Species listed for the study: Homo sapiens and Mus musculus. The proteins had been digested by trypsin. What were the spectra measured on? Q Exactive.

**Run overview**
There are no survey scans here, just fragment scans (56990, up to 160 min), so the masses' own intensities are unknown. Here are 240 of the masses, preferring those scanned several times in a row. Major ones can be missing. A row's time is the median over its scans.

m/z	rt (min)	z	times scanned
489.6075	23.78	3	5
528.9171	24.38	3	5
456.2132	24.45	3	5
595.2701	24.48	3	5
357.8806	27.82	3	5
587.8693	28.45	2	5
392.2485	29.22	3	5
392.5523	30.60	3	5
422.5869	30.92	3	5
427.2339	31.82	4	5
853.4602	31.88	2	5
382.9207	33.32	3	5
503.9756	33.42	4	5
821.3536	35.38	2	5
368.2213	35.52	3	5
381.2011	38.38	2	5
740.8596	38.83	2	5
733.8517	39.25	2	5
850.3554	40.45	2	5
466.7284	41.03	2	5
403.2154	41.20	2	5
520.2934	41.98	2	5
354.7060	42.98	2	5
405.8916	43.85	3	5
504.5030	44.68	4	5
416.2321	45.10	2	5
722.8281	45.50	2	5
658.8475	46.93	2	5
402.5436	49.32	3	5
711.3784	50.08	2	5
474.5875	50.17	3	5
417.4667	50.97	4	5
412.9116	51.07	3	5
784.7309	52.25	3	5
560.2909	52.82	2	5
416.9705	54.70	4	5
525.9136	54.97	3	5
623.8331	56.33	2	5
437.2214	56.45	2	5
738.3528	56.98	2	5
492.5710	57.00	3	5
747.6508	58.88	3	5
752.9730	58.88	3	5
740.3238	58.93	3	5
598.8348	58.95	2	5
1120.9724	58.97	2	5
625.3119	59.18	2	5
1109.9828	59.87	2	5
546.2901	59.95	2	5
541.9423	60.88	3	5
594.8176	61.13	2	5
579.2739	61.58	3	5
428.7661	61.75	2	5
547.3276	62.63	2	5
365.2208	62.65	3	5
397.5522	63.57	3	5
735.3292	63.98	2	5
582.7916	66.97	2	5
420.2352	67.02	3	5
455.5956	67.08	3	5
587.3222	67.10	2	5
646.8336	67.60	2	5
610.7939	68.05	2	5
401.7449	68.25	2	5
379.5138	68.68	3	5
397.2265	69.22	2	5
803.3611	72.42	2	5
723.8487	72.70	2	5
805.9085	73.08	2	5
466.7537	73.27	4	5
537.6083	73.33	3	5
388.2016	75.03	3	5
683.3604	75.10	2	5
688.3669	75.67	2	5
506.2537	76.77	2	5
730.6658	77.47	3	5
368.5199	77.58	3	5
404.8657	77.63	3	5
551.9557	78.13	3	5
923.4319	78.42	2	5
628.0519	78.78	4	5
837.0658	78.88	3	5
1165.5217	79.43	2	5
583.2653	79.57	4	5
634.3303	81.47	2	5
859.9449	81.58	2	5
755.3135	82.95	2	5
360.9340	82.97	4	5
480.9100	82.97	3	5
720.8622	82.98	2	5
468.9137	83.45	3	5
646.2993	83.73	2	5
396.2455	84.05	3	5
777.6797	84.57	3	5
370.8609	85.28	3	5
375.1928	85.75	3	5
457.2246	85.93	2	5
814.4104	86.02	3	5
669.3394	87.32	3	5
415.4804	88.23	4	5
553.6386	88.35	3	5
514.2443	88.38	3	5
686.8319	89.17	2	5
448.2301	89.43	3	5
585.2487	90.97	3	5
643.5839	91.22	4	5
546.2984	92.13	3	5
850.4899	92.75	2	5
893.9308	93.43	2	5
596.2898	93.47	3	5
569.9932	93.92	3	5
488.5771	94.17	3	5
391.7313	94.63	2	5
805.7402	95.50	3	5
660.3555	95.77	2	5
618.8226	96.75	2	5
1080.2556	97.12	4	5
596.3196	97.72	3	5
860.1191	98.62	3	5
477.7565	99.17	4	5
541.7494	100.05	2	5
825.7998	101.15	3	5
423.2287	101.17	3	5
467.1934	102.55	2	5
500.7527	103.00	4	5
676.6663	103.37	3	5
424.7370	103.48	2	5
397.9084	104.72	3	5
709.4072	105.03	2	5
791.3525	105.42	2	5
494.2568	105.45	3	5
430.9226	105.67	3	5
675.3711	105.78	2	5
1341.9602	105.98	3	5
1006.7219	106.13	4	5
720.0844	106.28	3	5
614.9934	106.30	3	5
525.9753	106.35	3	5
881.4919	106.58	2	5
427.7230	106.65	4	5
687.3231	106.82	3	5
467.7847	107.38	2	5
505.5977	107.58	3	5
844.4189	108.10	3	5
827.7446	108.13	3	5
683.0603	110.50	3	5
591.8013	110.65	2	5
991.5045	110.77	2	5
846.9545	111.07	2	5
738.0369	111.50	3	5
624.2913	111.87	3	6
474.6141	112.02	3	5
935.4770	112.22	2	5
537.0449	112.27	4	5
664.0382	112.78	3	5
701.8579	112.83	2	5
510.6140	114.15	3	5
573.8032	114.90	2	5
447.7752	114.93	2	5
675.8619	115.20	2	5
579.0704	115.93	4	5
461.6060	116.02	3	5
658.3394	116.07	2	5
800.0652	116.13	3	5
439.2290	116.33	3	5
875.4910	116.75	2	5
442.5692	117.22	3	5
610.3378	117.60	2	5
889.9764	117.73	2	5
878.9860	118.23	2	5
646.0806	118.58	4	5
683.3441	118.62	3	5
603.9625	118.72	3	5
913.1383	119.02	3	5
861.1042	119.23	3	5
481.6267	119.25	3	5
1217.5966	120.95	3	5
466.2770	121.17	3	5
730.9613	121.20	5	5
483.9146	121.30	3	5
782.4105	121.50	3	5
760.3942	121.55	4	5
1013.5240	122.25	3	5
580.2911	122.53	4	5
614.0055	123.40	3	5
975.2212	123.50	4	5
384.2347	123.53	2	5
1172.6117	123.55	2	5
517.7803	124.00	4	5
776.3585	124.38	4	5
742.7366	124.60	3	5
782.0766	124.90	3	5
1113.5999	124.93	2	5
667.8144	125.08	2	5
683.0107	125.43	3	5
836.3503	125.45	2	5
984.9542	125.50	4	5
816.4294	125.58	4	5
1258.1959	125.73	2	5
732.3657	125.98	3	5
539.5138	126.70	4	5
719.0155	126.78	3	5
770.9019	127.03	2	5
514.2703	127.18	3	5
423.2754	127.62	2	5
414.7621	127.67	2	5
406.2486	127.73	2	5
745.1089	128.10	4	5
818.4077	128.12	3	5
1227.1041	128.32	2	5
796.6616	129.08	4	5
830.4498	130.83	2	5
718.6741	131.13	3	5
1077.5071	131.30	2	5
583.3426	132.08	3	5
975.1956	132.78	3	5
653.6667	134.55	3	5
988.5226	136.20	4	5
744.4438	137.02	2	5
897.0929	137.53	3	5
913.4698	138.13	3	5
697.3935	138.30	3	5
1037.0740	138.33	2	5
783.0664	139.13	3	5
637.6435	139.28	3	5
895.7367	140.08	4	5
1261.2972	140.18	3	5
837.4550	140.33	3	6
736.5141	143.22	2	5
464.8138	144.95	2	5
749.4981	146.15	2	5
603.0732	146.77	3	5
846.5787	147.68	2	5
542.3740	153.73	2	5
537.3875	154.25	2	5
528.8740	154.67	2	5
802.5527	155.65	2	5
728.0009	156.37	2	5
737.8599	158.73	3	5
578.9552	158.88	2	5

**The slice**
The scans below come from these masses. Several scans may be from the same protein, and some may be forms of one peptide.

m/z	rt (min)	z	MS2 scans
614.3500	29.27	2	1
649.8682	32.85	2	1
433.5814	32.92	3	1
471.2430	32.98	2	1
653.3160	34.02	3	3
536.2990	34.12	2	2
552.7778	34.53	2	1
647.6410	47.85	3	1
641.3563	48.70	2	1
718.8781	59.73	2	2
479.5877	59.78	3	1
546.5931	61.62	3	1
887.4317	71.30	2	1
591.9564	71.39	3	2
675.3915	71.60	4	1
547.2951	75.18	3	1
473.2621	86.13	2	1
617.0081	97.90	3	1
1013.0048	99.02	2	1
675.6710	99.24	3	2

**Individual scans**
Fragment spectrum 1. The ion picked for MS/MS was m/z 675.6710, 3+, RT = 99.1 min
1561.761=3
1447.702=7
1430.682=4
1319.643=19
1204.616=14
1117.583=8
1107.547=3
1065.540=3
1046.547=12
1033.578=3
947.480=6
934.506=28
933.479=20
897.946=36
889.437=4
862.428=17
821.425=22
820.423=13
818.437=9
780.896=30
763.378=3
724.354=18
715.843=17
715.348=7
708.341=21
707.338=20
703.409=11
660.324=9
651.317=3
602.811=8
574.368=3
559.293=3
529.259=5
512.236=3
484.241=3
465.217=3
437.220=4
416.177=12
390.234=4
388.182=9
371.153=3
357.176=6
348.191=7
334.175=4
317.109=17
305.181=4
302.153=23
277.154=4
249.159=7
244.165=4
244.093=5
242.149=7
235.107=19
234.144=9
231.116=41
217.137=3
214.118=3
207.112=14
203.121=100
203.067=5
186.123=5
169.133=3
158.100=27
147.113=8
Ions assigned: 203.121 a2, 231.116 b2, 897.946 y16 2+, 780.896 y14 2+, 302.153 b3, 235.107 internal-AY, 1319.643 y12, 724.354 y13 2+, 715.843 y13-NH3 2+, 862.428 y15 2+, 1204.616 y11, 207.112 internal-AY-CO, 1046.547 y9, 703.409 y6, 660.324 y12 2+, 234.144 y2, 818.437 y7, 1117.583 y10, 147.113 y1, 602.811 y11 2+, 348.191 internal-AYL, 242.149 internal-LQ, 249.159 internal-YL-CO, 1447.702 y13, 715.348 y13-H2O 2+, 947.480 y17 2+, 357.176 internal-LQD, 244.093 internal-QD, 334.175 internal-VAY, 1430.682 y13-NH3, 305.181 y3, 437.220 a4, 277.154 internal-YL, 889.437 y16-NH3 2+, 574.368 y5, 651.317 y12-H2O 2+, 559.293 y10 2+, 465.217 b4
Candidate sequences:
- MVAYLQDSALDDERLASK | 0.99
Likely interfering peptide: SDNVLLGMEGSVK [z=2] - 203.067 b2, 317.109 b3, 390.234 y4, 416.177 b4, 529.259 b5, 707.338 y7, 820.423 y8

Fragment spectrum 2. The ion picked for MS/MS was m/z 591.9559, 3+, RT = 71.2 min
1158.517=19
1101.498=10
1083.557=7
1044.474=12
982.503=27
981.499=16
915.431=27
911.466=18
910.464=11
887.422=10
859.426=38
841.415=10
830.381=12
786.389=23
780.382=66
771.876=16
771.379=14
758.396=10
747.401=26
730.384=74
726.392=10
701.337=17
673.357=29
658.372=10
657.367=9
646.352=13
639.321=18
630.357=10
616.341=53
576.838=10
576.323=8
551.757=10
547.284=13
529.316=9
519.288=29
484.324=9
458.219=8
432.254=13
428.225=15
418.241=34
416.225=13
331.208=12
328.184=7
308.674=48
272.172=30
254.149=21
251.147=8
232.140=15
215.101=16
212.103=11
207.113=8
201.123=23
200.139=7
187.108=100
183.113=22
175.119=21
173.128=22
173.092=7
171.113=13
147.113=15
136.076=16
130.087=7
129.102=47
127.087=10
Ions assigned: 187.108 a2, 730.384 y8, 780.382 y15 2+, 616.341 y6, 308.674 y6 2+, 859.426 y9, 418.241 y4, 673.357 y7, 519.288 y5, 915.431 b8, 786.389 b7, 175.119 y1, 1158.517 b11, 639.321 b6, 215.101 b2, 771.876 y15-H2O 2+ M+1, 232.140 y2, 428.225 b4, 771.379 y15-H2O 2+, 1044.474 b9, 331.208 y3, 212.103 internal-PN, 758.396 a7, 1101.498 b10, 841.415 y9-H2O, 458.219 b8 2+
Candidate sequences:
- DVGRPNFEEGGPTSVGR | 0.99
Likely interfering peptide: VTAYTVDVTGR [z=2] - 201.123 b2, 432.254 y4, 547.284 y5, 646.352 y6, 747.401 y7, 910.464 y8, 981.499 y9

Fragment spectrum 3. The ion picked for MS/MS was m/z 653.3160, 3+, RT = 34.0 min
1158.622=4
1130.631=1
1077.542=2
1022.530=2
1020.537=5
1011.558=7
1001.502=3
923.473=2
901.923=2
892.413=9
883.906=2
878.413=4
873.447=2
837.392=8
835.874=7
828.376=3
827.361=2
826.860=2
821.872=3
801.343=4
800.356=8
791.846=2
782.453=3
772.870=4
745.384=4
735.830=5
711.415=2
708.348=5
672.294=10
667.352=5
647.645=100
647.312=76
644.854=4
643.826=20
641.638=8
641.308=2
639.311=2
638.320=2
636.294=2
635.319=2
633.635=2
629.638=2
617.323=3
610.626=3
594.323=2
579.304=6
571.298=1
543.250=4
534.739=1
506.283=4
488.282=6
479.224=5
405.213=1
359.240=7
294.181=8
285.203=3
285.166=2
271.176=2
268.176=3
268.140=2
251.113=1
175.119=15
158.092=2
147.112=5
Ions assigned: 647.645 parent-NH3 3+, 647.312 parent-H2O 3+, 643.826 y10 2+, 175.119 y1, 672.294 b5, 892.413 b14 2+, 800.356 b12 2+, 837.392 y13 2+, 835.874 b13 2+, 359.240 y3, 488.282 y4, 579.304 y9 2+, 479.224 b7 2+, 735.830 b11 2+, 708.348 y11 2+, 745.384 y6, 801.343 b6, 772.870 y12 2+, 543.250 b4, 828.376 y13-H2O 2+, 617.323 y5, 610.626 y14 3+, 1001.502 y8, 791.846 b12-NH3 2+, 827.361 b13-NH3 2+, 635.319 y10-NH3 2+, 873.447 y7, 268.140 b2-NH3, 158.092 y1-NH3, 285.166 b2, 826.860 b13-H2O 2+, 271.176 y2-NH3, 883.906 b14-NH3 2+, 534.739 b8-NH3 2+
Candidate sequences:
- QREEEERQQQEEALR | 0.99

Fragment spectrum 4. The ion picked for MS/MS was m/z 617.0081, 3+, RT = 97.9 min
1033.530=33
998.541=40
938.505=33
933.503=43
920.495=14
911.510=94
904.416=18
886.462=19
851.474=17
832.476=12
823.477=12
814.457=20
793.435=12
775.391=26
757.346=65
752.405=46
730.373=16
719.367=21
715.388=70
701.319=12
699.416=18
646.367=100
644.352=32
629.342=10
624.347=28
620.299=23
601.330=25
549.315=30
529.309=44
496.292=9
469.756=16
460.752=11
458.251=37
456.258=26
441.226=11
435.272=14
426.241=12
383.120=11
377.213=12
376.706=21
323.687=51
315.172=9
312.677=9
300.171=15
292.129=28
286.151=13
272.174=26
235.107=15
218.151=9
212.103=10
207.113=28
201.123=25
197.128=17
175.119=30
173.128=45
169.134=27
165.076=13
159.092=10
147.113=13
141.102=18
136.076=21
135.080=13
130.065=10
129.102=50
Ions assigned: 911.510 y8, 715.388 y6, 752.405 b6, 998.541 y9, 458.251 y3, 938.505 b8, 644.352 y5, 549.315 y10 2+, 175.119 y1, 624.347 b5, 456.258 y8 2+, 376.706 b6 2+, 814.457 y7, 851.474 b7, 469.756 b8 2+, 920.495 b8-H2O, 286.151 b2, 823.477 a7, 426.241 b7 2+, 441.226 y3-NH3, 460.752 b8-H2O 2+, 159.092 imm(W), 312.677 b5 2+, 496.292 b4
Candidate sequences:
- ERPLQQVSPVASVPWR | 0.99

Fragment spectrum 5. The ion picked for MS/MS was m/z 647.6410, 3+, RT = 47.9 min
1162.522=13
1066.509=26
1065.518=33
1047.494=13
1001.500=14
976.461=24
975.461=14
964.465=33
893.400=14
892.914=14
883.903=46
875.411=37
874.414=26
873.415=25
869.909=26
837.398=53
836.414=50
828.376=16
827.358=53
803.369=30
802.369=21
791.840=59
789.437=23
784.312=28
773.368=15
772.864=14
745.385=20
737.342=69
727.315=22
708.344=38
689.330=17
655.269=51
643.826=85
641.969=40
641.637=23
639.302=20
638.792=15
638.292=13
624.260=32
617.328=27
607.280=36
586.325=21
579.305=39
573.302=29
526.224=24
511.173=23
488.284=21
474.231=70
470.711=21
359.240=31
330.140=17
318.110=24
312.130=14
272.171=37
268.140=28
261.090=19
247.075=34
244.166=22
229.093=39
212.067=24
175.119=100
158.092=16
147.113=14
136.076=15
Against scan 3, this peptide measures about 17.03 Da lighter. The peaks in common include that scan's y5, y6, y8, y9 2+, y10 2+, y11 2+, y12 2+ and y13 2+. Shifted by that mass, divided by the ion's charge: scan 3's b2 to 268.140, b4 to 526.224, b5 to 655.269, b6 to 784.312, b7 2+ to 470.711.
Ions assigned: 175.119 y1, 643.826 y10 2+, 791.840 b12 2+, 827.358 b13 2+, 837.398 y13 2+, 655.269 b5, 883.903 b14 2+, 641.969 parent-NH3 3+, 579.305 y9 2+, 708.344 y11 2+, 359.240 y3, 784.312 b6, 268.140 b2, 617.328 y5, 526.224 b4, 641.637 parent-H2O 3+, 727.315 b11 2+, 488.284 y4, 470.711 b7 2+, 745.385 y6, 158.092 y1-NH3, 828.376 y13-H2O 2+, 773.368 y12 2+ M+1, 772.864 y12 2+, 1001.500 y8
Candidate sequences:
- [Gln->pyro-Glu]-QREEEERQQQEEALR | 0.99
Likely interfering peptide: MDATANDVPSDR [z=2] - 247.075 b2, 318.110 b3, 474.231 y4, 573.302 y5, 802.369 y7

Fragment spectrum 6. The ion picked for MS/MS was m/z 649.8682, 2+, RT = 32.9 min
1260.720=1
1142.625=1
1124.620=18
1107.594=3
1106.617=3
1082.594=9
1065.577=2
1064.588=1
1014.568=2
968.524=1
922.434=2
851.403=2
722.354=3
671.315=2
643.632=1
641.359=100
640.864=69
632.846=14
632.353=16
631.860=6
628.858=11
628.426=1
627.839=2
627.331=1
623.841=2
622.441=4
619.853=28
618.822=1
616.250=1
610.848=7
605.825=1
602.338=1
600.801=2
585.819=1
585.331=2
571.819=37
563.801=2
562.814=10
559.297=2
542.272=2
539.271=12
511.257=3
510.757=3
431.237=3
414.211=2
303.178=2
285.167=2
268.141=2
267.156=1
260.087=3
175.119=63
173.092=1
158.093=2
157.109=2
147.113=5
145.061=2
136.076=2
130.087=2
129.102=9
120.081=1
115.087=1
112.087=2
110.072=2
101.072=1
Ions assigned: 641.359 parent-NH3 2+, 640.864 parent-H2O 2+, 175.119 y1, 1124.620 b9, 562.814 b9 2+, 1107.594 b9-NH3, 1106.617 b9-H2O, 157.109 y1-H2O, 285.167 b2, 671.315 b5, 112.087 imm(R-NH3), 268.141 b2-NH3, 158.093 y1-NH3, 414.211 b3, 1014.568 y8, 542.272 b4, 968.524 b8, 101.072 a1, 628.426 y5, 267.156 b2-H2O
Candidate sequences:
- QREQEIALRR | 0.99

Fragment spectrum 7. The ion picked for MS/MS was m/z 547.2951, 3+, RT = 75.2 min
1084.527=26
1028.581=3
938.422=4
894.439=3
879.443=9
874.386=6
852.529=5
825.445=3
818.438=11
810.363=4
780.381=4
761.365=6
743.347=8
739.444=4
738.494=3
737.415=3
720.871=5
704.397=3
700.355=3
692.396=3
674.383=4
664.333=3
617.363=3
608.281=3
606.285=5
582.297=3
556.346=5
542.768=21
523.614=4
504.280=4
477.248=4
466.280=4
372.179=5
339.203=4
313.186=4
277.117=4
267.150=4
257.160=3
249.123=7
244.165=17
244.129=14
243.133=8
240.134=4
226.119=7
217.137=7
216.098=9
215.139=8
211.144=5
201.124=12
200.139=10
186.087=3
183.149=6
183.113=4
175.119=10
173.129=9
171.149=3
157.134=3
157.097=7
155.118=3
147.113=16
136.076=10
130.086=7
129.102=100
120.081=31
Ions assigned: 129.102 y1-H2O, 120.081 b3-H2O 2+, 1084.527 y9, 542.768 y9 2+, 147.113 y1, 244.129 internal-GVS, 200.139 b2, 743.347 y6, 226.119 internal-GVS-H2O, 130.086 y1-NH3, 874.386 y7, 606.285 y5, 720.871 y13 2+, 372.179 y6 2+, 556.346 b6, 339.203 b4-NH3, 523.614 y14 3+, 183.113 b2-NH3, 240.134 b3-NH3, 477.248 y4, 257.160 b3
Candidate sequences:
- AKGVSIPLMHEAMQK | 0.99

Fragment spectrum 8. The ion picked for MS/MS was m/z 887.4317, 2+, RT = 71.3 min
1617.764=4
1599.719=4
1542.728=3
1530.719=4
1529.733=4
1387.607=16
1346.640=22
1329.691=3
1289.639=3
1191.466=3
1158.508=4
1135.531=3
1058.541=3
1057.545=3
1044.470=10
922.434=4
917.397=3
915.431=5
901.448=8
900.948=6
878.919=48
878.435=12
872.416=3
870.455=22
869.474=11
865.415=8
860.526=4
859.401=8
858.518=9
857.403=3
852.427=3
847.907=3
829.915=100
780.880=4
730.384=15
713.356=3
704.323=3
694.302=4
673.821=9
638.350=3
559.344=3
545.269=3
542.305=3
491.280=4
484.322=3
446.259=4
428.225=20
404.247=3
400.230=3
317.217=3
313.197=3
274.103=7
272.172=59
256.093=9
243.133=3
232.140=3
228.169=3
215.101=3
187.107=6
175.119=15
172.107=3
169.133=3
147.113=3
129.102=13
The same neutral mass as scan 2, at another charge and at about the same time. Recurring here: scan 2's b2, b4, b8, b9, b11, y1, y2 and y8.
Ions assigned: 829.915 y16 2+, 878.919 parent-NH3 2+, 1346.640 y13, 428.225 b4, 175.119 y1, 730.384 y8, 878.435 parent-H2O 2+, 1044.470 b9, 673.821 y13 2+, 187.107 a2, 915.431 b8, 1158.508 b11, 1599.719 b16, 400.230 y4-H2O, 1542.728 b15, 1135.531 y11, 215.101 b2, 713.356 y8-NH3, 313.197 y3-H2O, 232.140 y2
Candidate sequences:
- DVGRPNFEEGGPTSVGR | 0.99

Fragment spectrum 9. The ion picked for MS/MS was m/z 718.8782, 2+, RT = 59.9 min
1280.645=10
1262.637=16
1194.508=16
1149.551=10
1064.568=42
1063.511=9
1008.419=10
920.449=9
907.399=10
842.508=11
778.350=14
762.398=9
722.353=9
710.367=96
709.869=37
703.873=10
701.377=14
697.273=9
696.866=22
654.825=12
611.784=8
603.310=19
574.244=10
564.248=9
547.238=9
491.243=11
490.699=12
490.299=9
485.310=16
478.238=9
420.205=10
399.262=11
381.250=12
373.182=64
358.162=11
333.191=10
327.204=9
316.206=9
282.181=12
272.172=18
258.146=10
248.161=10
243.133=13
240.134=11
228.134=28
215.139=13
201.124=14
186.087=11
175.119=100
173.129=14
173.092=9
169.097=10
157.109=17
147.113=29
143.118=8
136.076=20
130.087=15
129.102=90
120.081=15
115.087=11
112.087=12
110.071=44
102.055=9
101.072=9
Ions assigned: 175.119 y1, 710.367 parent-NH3 2+, 373.182 b3, 1064.568 y10, 709.869 parent-H2O 2+, 136.076 imm(Y), 157.109 y1-H2O, 1262.637 b12, 112.087 imm(R-NH3), 1149.551 b11, 1280.645 y12, 920.449 b8
Candidate sequences:
- RTDYVSPTASALR | 0.99

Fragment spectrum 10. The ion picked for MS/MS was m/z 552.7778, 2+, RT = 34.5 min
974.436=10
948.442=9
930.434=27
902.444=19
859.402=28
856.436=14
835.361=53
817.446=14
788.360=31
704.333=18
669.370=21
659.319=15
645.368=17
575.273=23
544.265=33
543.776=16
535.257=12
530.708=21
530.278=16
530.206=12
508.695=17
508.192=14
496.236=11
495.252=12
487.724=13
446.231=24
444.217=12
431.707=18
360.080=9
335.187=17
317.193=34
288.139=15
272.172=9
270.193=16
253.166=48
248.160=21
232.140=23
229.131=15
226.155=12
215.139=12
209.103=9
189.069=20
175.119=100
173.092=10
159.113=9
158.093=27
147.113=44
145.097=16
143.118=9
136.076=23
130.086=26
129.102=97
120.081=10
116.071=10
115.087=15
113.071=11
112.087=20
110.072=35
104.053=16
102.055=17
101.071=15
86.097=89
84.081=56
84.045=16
Ions assigned: 175.119 y1, 86.097 imm(L/I), 835.361 y7, 253.166 b2-NH3, 317.193 y3, 544.265 parent-NH3 2+, 788.360 b6, 859.402 b7, 158.093 y1-NH3, 930.434 b8, 446.231 y4, 575.273 y5, 112.087 imm(R-NH3), 902.444 a8, 102.055 imm(E), 543.776 parent-H2O 2+, 104.053 imm(M), 84.045 imm(E-H2O), 270.193 b2, 530.278 b4, 288.139 y5 2+, 659.319 b5, 229.131 y2-NH3, 487.724 y8-NH3 2+, 496.236 y8 2+, 974.436 y8-NH3
Candidate sequences:
- LRMEEEAAR | 0.99

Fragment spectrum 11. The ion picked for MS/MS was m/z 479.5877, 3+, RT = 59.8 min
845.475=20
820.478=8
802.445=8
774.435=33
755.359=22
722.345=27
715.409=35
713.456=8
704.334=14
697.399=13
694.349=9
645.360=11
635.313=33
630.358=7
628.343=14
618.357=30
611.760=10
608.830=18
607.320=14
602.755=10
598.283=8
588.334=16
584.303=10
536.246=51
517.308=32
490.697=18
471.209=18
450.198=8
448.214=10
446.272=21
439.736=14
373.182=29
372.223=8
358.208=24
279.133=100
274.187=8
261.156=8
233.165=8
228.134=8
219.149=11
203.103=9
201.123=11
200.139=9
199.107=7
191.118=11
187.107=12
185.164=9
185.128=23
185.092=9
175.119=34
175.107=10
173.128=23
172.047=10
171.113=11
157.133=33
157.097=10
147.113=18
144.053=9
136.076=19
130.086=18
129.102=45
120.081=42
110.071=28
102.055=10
Ions assigned: 536.246 b4, 715.409 y7, 175.119 y1, 635.313 b5, 517.308 y5, 618.357 y6, 373.182 b3, 722.345 b6, 358.208 y7 2+, 446.272 y4, 136.076 imm(Y), 607.320 a5, 704.334 b6-H2O, 697.399 y7-H2O, 694.349 a6, 802.445 y8
Candidate sequences:
- RTDYVSPTASALR | 0.99

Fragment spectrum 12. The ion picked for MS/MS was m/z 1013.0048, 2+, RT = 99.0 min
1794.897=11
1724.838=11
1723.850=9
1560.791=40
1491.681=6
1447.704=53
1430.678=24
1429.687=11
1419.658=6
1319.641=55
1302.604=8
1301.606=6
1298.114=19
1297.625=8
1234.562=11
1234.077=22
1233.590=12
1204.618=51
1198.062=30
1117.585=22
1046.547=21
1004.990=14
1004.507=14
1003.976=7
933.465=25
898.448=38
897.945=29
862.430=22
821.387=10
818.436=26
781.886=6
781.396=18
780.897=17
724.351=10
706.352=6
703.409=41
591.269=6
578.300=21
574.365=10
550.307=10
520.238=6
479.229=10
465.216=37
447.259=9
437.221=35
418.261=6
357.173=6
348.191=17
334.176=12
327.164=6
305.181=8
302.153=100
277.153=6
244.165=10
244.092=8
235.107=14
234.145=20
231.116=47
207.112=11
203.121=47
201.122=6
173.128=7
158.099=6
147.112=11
Same neutral mass as scan 1, at another charge and at about the same time. The peaks in common include that scan's y10, y11, y12, y13, y13 2+, y14 2+, y15 2+ and y16 2+.
Ions assigned: 302.153 b3, 1319.641 y12, 1447.704 y13, 1204.618 y11, 203.121 a2, 231.116 b2, 703.409 y6, 1560.791 y14, 898.448 y16 2+ M+1, 465.216 b4, 437.221 a4, 897.945 y16 2+, 818.436 y7, 933.465 y8, 1430.678 y13-NH3, 1117.585 y10, 862.430 y15 2+, 1046.547 y9, 578.300 b5, 234.145 y2, 781.396 y14 2+ M+1, 780.897 y14 2+, 348.191 internal-AYL, 235.107 internal-AY, 334.176 internal-VAY, 1794.897 y16, 147.112 y1, 1429.687 y13-H2O, 207.112 internal-AY-CO, 1724.838 y15 M+1, 574.365 y5, 724.351 y13 2+, 550.307 a5, 821.387 b7, 447.259 internal-VAYL, 1723.850 y15, 305.181 y3, 1302.604 y12-NH3, 244.092 internal-QD, 277.153 internal-YL, 520.238 internal-YLQD, 706.352 b6, 418.261 y4
Candidate sequences:
- MVAYLQDSALDDERLASK | 0.99

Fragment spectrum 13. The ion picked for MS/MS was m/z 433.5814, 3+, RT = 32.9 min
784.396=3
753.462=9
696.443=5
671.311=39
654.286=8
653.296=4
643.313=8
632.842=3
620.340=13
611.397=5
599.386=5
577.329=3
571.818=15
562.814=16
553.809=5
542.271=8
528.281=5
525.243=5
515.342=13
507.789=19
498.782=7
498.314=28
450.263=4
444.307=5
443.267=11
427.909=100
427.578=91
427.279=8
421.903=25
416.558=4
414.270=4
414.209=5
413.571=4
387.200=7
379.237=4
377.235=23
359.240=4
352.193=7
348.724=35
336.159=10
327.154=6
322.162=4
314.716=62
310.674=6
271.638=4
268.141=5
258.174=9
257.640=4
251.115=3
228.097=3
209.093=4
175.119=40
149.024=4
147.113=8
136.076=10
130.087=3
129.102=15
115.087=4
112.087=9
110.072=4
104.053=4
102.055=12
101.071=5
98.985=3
The same neutral mass as scan 6, at another charge and at about the same time. Recurring here: that scan's b3, b4, b5, b9 2+ and y1.
Ions assigned: 427.909 parent-NH3 3+, 427.578 parent-H2O 3+, 314.716 y5 2+, 175.119 y1, 671.311 b5, 498.314 y4-NH3, 507.789 y8 2+, 562.814 b9 2+, 515.342 y4, 102.055 imm(E), 443.267 y7 2+, 336.159 b5 2+, 258.174 y4 2+, 112.087 imm(R-NH3), 643.313 a5, 542.271 b4, 427.279 y3-NH3, 654.286 b5-NH3, 498.782 y8-H2O 2+, 327.154 b5-H2O 2+, 444.307 y3, 101.071 a1, 414.209 b3, 553.809 b9-H2O 2+, 611.397 y5-NH3, 268.141 b2-NH3, 525.243 b4-NH3, 379.237 y6 2+, 653.296 b5-H2O, 271.638 b4 2+, 577.329 y9-NH3 2+, 784.396 b6
Candidate sequences:
- QREQEIALRR | 0.99

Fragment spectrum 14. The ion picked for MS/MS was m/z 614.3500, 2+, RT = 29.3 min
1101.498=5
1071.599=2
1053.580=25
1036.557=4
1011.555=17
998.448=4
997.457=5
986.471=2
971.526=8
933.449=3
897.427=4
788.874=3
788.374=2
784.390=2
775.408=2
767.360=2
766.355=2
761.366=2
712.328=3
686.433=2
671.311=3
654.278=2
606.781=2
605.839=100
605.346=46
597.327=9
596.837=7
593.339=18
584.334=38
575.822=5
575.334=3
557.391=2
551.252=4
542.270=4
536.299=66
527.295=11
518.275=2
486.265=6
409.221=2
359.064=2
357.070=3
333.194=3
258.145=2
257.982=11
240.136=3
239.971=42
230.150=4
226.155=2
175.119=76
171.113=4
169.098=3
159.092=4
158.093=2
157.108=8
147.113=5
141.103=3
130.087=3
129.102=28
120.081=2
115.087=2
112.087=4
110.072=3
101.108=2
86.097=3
Ions assigned: 605.839 parent-NH3 2+, 175.119 y1, 536.299 y8 2+, 605.346 parent-H2O 2+, 1053.580 b8, 527.295 b8 2+, 157.108 y1-H2O, 112.087 imm(R-NH3), 542.270 b4, 1036.557 b8-NH3, 86.097 imm(L/I), 671.311 b5, 1071.599 y8, 654.278 b5-NH3, 557.391 y4, 158.093 y1-NH3, 686.433 y5, 784.390 b6
Candidate sequences:
- RQQEEILRR | 0.95

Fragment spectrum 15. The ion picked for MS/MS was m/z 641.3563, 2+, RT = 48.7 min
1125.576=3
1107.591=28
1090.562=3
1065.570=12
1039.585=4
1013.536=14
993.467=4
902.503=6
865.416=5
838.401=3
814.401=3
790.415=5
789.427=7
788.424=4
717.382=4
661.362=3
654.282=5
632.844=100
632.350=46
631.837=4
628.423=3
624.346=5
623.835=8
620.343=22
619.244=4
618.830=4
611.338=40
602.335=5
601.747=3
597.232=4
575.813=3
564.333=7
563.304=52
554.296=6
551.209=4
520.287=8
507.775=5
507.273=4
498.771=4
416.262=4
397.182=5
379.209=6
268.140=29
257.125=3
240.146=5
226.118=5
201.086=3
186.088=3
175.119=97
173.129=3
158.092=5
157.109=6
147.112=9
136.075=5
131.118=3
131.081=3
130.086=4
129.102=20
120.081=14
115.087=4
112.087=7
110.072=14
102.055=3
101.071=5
Compared with scan 6, this peptide measures about 17.02 Da lighter. Shared peaks include scan 6's y1 and y5. Shifted by that mass, divided by the ion's charge: scan 6's b2 to 268.140, b3 to 397.182, b5 to 654.282, b9 to 1107.591, b9 2+ to 554.296.
Ions assigned: 632.844 parent-NH3 2+, 175.119 y1, 632.350 parent-H2O 2+, 268.140 b2, 1107.591 b9, 112.087 imm(R-NH3), 157.109 y1-H2O, 554.296 b9 2+, 158.092 y1-NH3, 101.071 imm(Q), 240.146 a2, 654.282 b5, 397.182 b3, 628.423 y5, 838.401 b7, 1090.562 b9-NH3, 102.055 imm(E)
Candidate sequences:
- [Gln->pyro-Glu]-QREQEIALRR | 0.95

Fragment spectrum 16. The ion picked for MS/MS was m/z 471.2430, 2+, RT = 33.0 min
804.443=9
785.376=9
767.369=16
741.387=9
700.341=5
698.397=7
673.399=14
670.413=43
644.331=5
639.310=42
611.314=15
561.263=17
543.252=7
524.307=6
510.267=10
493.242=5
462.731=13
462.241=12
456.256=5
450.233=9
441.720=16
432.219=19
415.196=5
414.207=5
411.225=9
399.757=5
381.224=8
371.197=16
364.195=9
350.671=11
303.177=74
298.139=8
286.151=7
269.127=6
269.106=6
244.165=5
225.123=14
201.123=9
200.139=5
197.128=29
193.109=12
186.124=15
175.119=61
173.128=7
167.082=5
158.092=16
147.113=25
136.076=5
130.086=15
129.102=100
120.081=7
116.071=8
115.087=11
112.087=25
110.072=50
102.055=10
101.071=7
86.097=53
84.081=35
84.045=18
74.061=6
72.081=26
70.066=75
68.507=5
Ions assigned: 303.177 y2, 175.119 y1, 86.097 imm(L/I), 639.310 b5, 197.128 a2, 112.087 imm(R-NH3), 432.219 y3, 84.045 a1, 561.263 y4, 158.092 y1-NH3, 767.369 b6, 611.314 a5, 225.123 b2, 462.731 parent-NH3 2+, 462.241 parent-H2O 2+, 350.671 y5-NH3 2+, 510.267 b4, 102.055 imm(E), 364.195 b3-NH3, 381.224 b3, 286.151 y2-NH3, 101.071 imm(Q), 543.252 y4-H2O, 415.196 y3-NH3, 700.341 y5-NH3, 414.207 y3-H2O, 493.242 b4-NH3
Candidate sequences:
- [Gln->pyro-Glu]-QLREEQR | 0.99

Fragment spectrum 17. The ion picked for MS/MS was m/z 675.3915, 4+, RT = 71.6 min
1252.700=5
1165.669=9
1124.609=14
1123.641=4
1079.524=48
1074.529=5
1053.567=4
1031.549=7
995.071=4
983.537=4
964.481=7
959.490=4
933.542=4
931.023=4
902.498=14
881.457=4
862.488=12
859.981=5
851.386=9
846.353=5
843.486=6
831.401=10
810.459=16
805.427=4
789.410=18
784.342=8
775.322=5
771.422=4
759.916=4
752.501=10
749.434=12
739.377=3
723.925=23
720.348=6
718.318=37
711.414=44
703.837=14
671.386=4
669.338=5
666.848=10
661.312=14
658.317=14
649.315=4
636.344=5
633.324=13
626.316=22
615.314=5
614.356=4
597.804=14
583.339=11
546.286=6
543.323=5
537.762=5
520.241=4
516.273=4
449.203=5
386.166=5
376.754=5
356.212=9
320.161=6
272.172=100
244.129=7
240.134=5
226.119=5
Ions assigned: 272.172 y2, 711.414 y7, 723.925 y14 2+, 810.459 y24 3+, 1124.609 b12, 862.488 y26 3+, 583.339 y11 2+, 356.212 y7 2+, 1165.669 y11, 244.129 internal-GVS, 843.486 y25 3+, 226.119 internal-PAG, 543.323 y5, 1252.700 b13, 1053.567 b11, 614.356 y6
Candidate sequences:
- LGVSGSRPEVAAKPALPTQKPAGTLPR | 0.90
Likely interfering peptide: VGYELKDEIER [z=2] - 320.161 b3, 449.203 b4, 546.286 y4, 661.312 y5, 789.410 y6, 902.498 y7

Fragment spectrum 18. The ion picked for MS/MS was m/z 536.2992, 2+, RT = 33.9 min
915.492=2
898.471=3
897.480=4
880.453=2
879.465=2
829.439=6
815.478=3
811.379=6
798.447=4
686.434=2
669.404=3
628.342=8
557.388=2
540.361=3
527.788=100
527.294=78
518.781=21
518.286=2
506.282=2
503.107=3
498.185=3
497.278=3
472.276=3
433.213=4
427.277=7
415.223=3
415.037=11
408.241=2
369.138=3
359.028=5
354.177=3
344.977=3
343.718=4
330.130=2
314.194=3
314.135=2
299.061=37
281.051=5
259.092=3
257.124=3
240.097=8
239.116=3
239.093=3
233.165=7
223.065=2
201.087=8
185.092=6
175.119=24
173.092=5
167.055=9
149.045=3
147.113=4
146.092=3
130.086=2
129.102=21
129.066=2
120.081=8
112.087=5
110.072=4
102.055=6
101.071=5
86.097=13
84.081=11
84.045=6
Relative to scan 14, the neutral mass is about 156.10 Da lighter. The peaks in common include that scan's y1, y4 and y5. Shifted by that mass: that scan's b8 to 897.480 (b7 here).
Ions assigned: 527.788 parent-NH3 2+, 527.294 parent-H2O 2+, 175.119 y1, 86.097 imm(L/I), 240.097 b2-NH3, 427.277 y3-NH3, 102.055 imm(E), 84.045 imm(E-H2O), 101.071 a1, 112.087 imm(R-NH3), 897.480 b7, 343.718 y5 2+, 798.447 y6-NH3, 498.185 b4-NH3, 257.124 b2, 472.276 y7 2+, 540.361 y4-NH3, 259.092 internal-EE, 815.478 y6, 369.138 b3-NH3, 669.404 y5-NH3, 314.194 y2-NH3, 239.116 b2-H2O, 557.388 y4, 879.465 b7-H2O, 408.241 y6 2+, 880.453 b7-NH3, 686.434 y5
Candidate sequences:
- QQEEILRR | 0.99

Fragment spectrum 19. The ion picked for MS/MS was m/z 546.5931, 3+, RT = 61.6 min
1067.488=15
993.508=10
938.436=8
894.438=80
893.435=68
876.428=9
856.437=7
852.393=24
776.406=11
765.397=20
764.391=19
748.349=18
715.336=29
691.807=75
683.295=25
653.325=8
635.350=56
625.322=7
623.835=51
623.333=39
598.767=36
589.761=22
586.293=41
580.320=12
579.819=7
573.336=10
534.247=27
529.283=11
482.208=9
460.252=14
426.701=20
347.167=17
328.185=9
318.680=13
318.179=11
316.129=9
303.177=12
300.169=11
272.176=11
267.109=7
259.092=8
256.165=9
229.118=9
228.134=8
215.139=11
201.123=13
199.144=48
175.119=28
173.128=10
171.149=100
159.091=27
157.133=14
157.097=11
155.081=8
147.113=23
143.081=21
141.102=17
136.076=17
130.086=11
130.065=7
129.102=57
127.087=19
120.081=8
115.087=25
Ions assigned: 691.807 y12 2+, 586.293 y6, 598.767 y11 2+, 715.336 y7, 175.119 y1, 534.247 y10 2+, 159.091 imm(W), 115.087 a2, 683.295 y12-NH3 2+, 852.393 y8, 589.761 y11-H2O 2+, 143.081 b2, 426.701 y8 2+, 748.349 y13 2+, 1067.488 y10, 303.177 y3, 256.165 b3
Candidate sequences:
- AAIWESQHEGPEGAR | 0.99
Likely interfering peptide: VVEEPYTVR [z=2] - 199.144 b2, 328.185 b3, 635.350 y5, 764.391 y6, 893.435 y7

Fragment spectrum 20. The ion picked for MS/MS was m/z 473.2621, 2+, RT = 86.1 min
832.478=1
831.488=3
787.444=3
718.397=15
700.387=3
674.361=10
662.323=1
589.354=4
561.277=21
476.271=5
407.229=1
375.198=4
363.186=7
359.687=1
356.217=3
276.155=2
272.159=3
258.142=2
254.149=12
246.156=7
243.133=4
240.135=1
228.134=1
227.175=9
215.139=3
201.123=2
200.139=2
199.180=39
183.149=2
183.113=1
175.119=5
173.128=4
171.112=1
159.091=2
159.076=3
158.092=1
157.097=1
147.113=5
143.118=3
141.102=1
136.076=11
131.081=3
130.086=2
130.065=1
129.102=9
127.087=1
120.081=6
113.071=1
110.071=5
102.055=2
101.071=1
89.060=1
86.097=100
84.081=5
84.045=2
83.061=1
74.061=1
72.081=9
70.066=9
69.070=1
Ions assigned: 86.097 imm(L/I), 199.180 internal-LI-CO, 561.277 y4, 254.149 b3-H2O, 674.361 y5, 227.175 internal-LI, 246.156 y2, 175.119 y1, 173.128 internal-SL-CO, 375.198 y3, 787.444 y6, 272.159 b3, 159.076 b2, 131.081 a2, 201.123 internal-SL, 84.045 imm(E-H2O), 159.091 imm(W), 102.055 imm(E), 183.113 internal-SL-H2O, 158.092 y1-NH3
Candidate sequences:
- ASLIWEAR | 0.99

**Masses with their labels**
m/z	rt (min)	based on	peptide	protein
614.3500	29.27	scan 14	RQQEEILRR	GIGYF2
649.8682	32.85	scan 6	QREQEIALRR	GIGYF2
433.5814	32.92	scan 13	QREQEIALRR	GIGYF2
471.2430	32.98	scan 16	[Gln->pyro-Glu]-QLREEQR	GIGYF2
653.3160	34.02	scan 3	QREEEERQQQEEALR	GIGYF2
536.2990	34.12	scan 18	QQEEILRR	GIGYF2
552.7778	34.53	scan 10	LRMEEEAAR	GIGYF2
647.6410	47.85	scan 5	[Gln->pyro-Glu]-QREEEERQQQEEALR	GIGYF2
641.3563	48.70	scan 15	[Gln->pyro-Glu]-QREQEIALRR	GIGYF2
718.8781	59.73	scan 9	RTDYVSPTASALR	KIAA1671
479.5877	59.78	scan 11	RTDYVSPTASALR	KIAA1671
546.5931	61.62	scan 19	AAIWESQHEGPEGAR	KIAA1671
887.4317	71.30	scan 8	DVGRPNFEEGGPTSVGR	GIGYF2
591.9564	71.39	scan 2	DVGRPNFEEGGPTSVGR	GIGYF2
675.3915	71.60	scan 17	LGVSGSRPEVAAKPALPTQKPAGTLPR	KIAA1671
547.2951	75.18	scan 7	AKGVSIPLMHEAMQK	GIGYF2
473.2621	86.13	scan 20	ASLIWEAR	KIAA1671
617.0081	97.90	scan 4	ERPLQQVSPVASVPWR	KIAA1671
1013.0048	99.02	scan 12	MVAYLQDSALDDERLASK	GIGYF2
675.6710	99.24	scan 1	MVAYLQDSALDDERLASK	GIGYF2

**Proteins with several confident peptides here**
- Scans 1, 2, 3, 5, 6, 7, 8, 10, 12, 13, 14, 15, 16 and 18: 9 peptides of GRB10-interacting GYF protein 2 (GIGYF2, Q6Y7W6). These scans cover residues 176-192, 498-515, 521-535, 763-771, 797-821, 866-874 and 959-965 of its 1299 residues.
- Scans 4, 9, 11, 17, 19 and 20: 5 peptides of Uncharacterized protein KIAA1671 (KIAA1671, Q9BY89). These scans cover residues 169-195, 796-803, 854-868, 976-988 and 1481-1496 of its 1806 residues.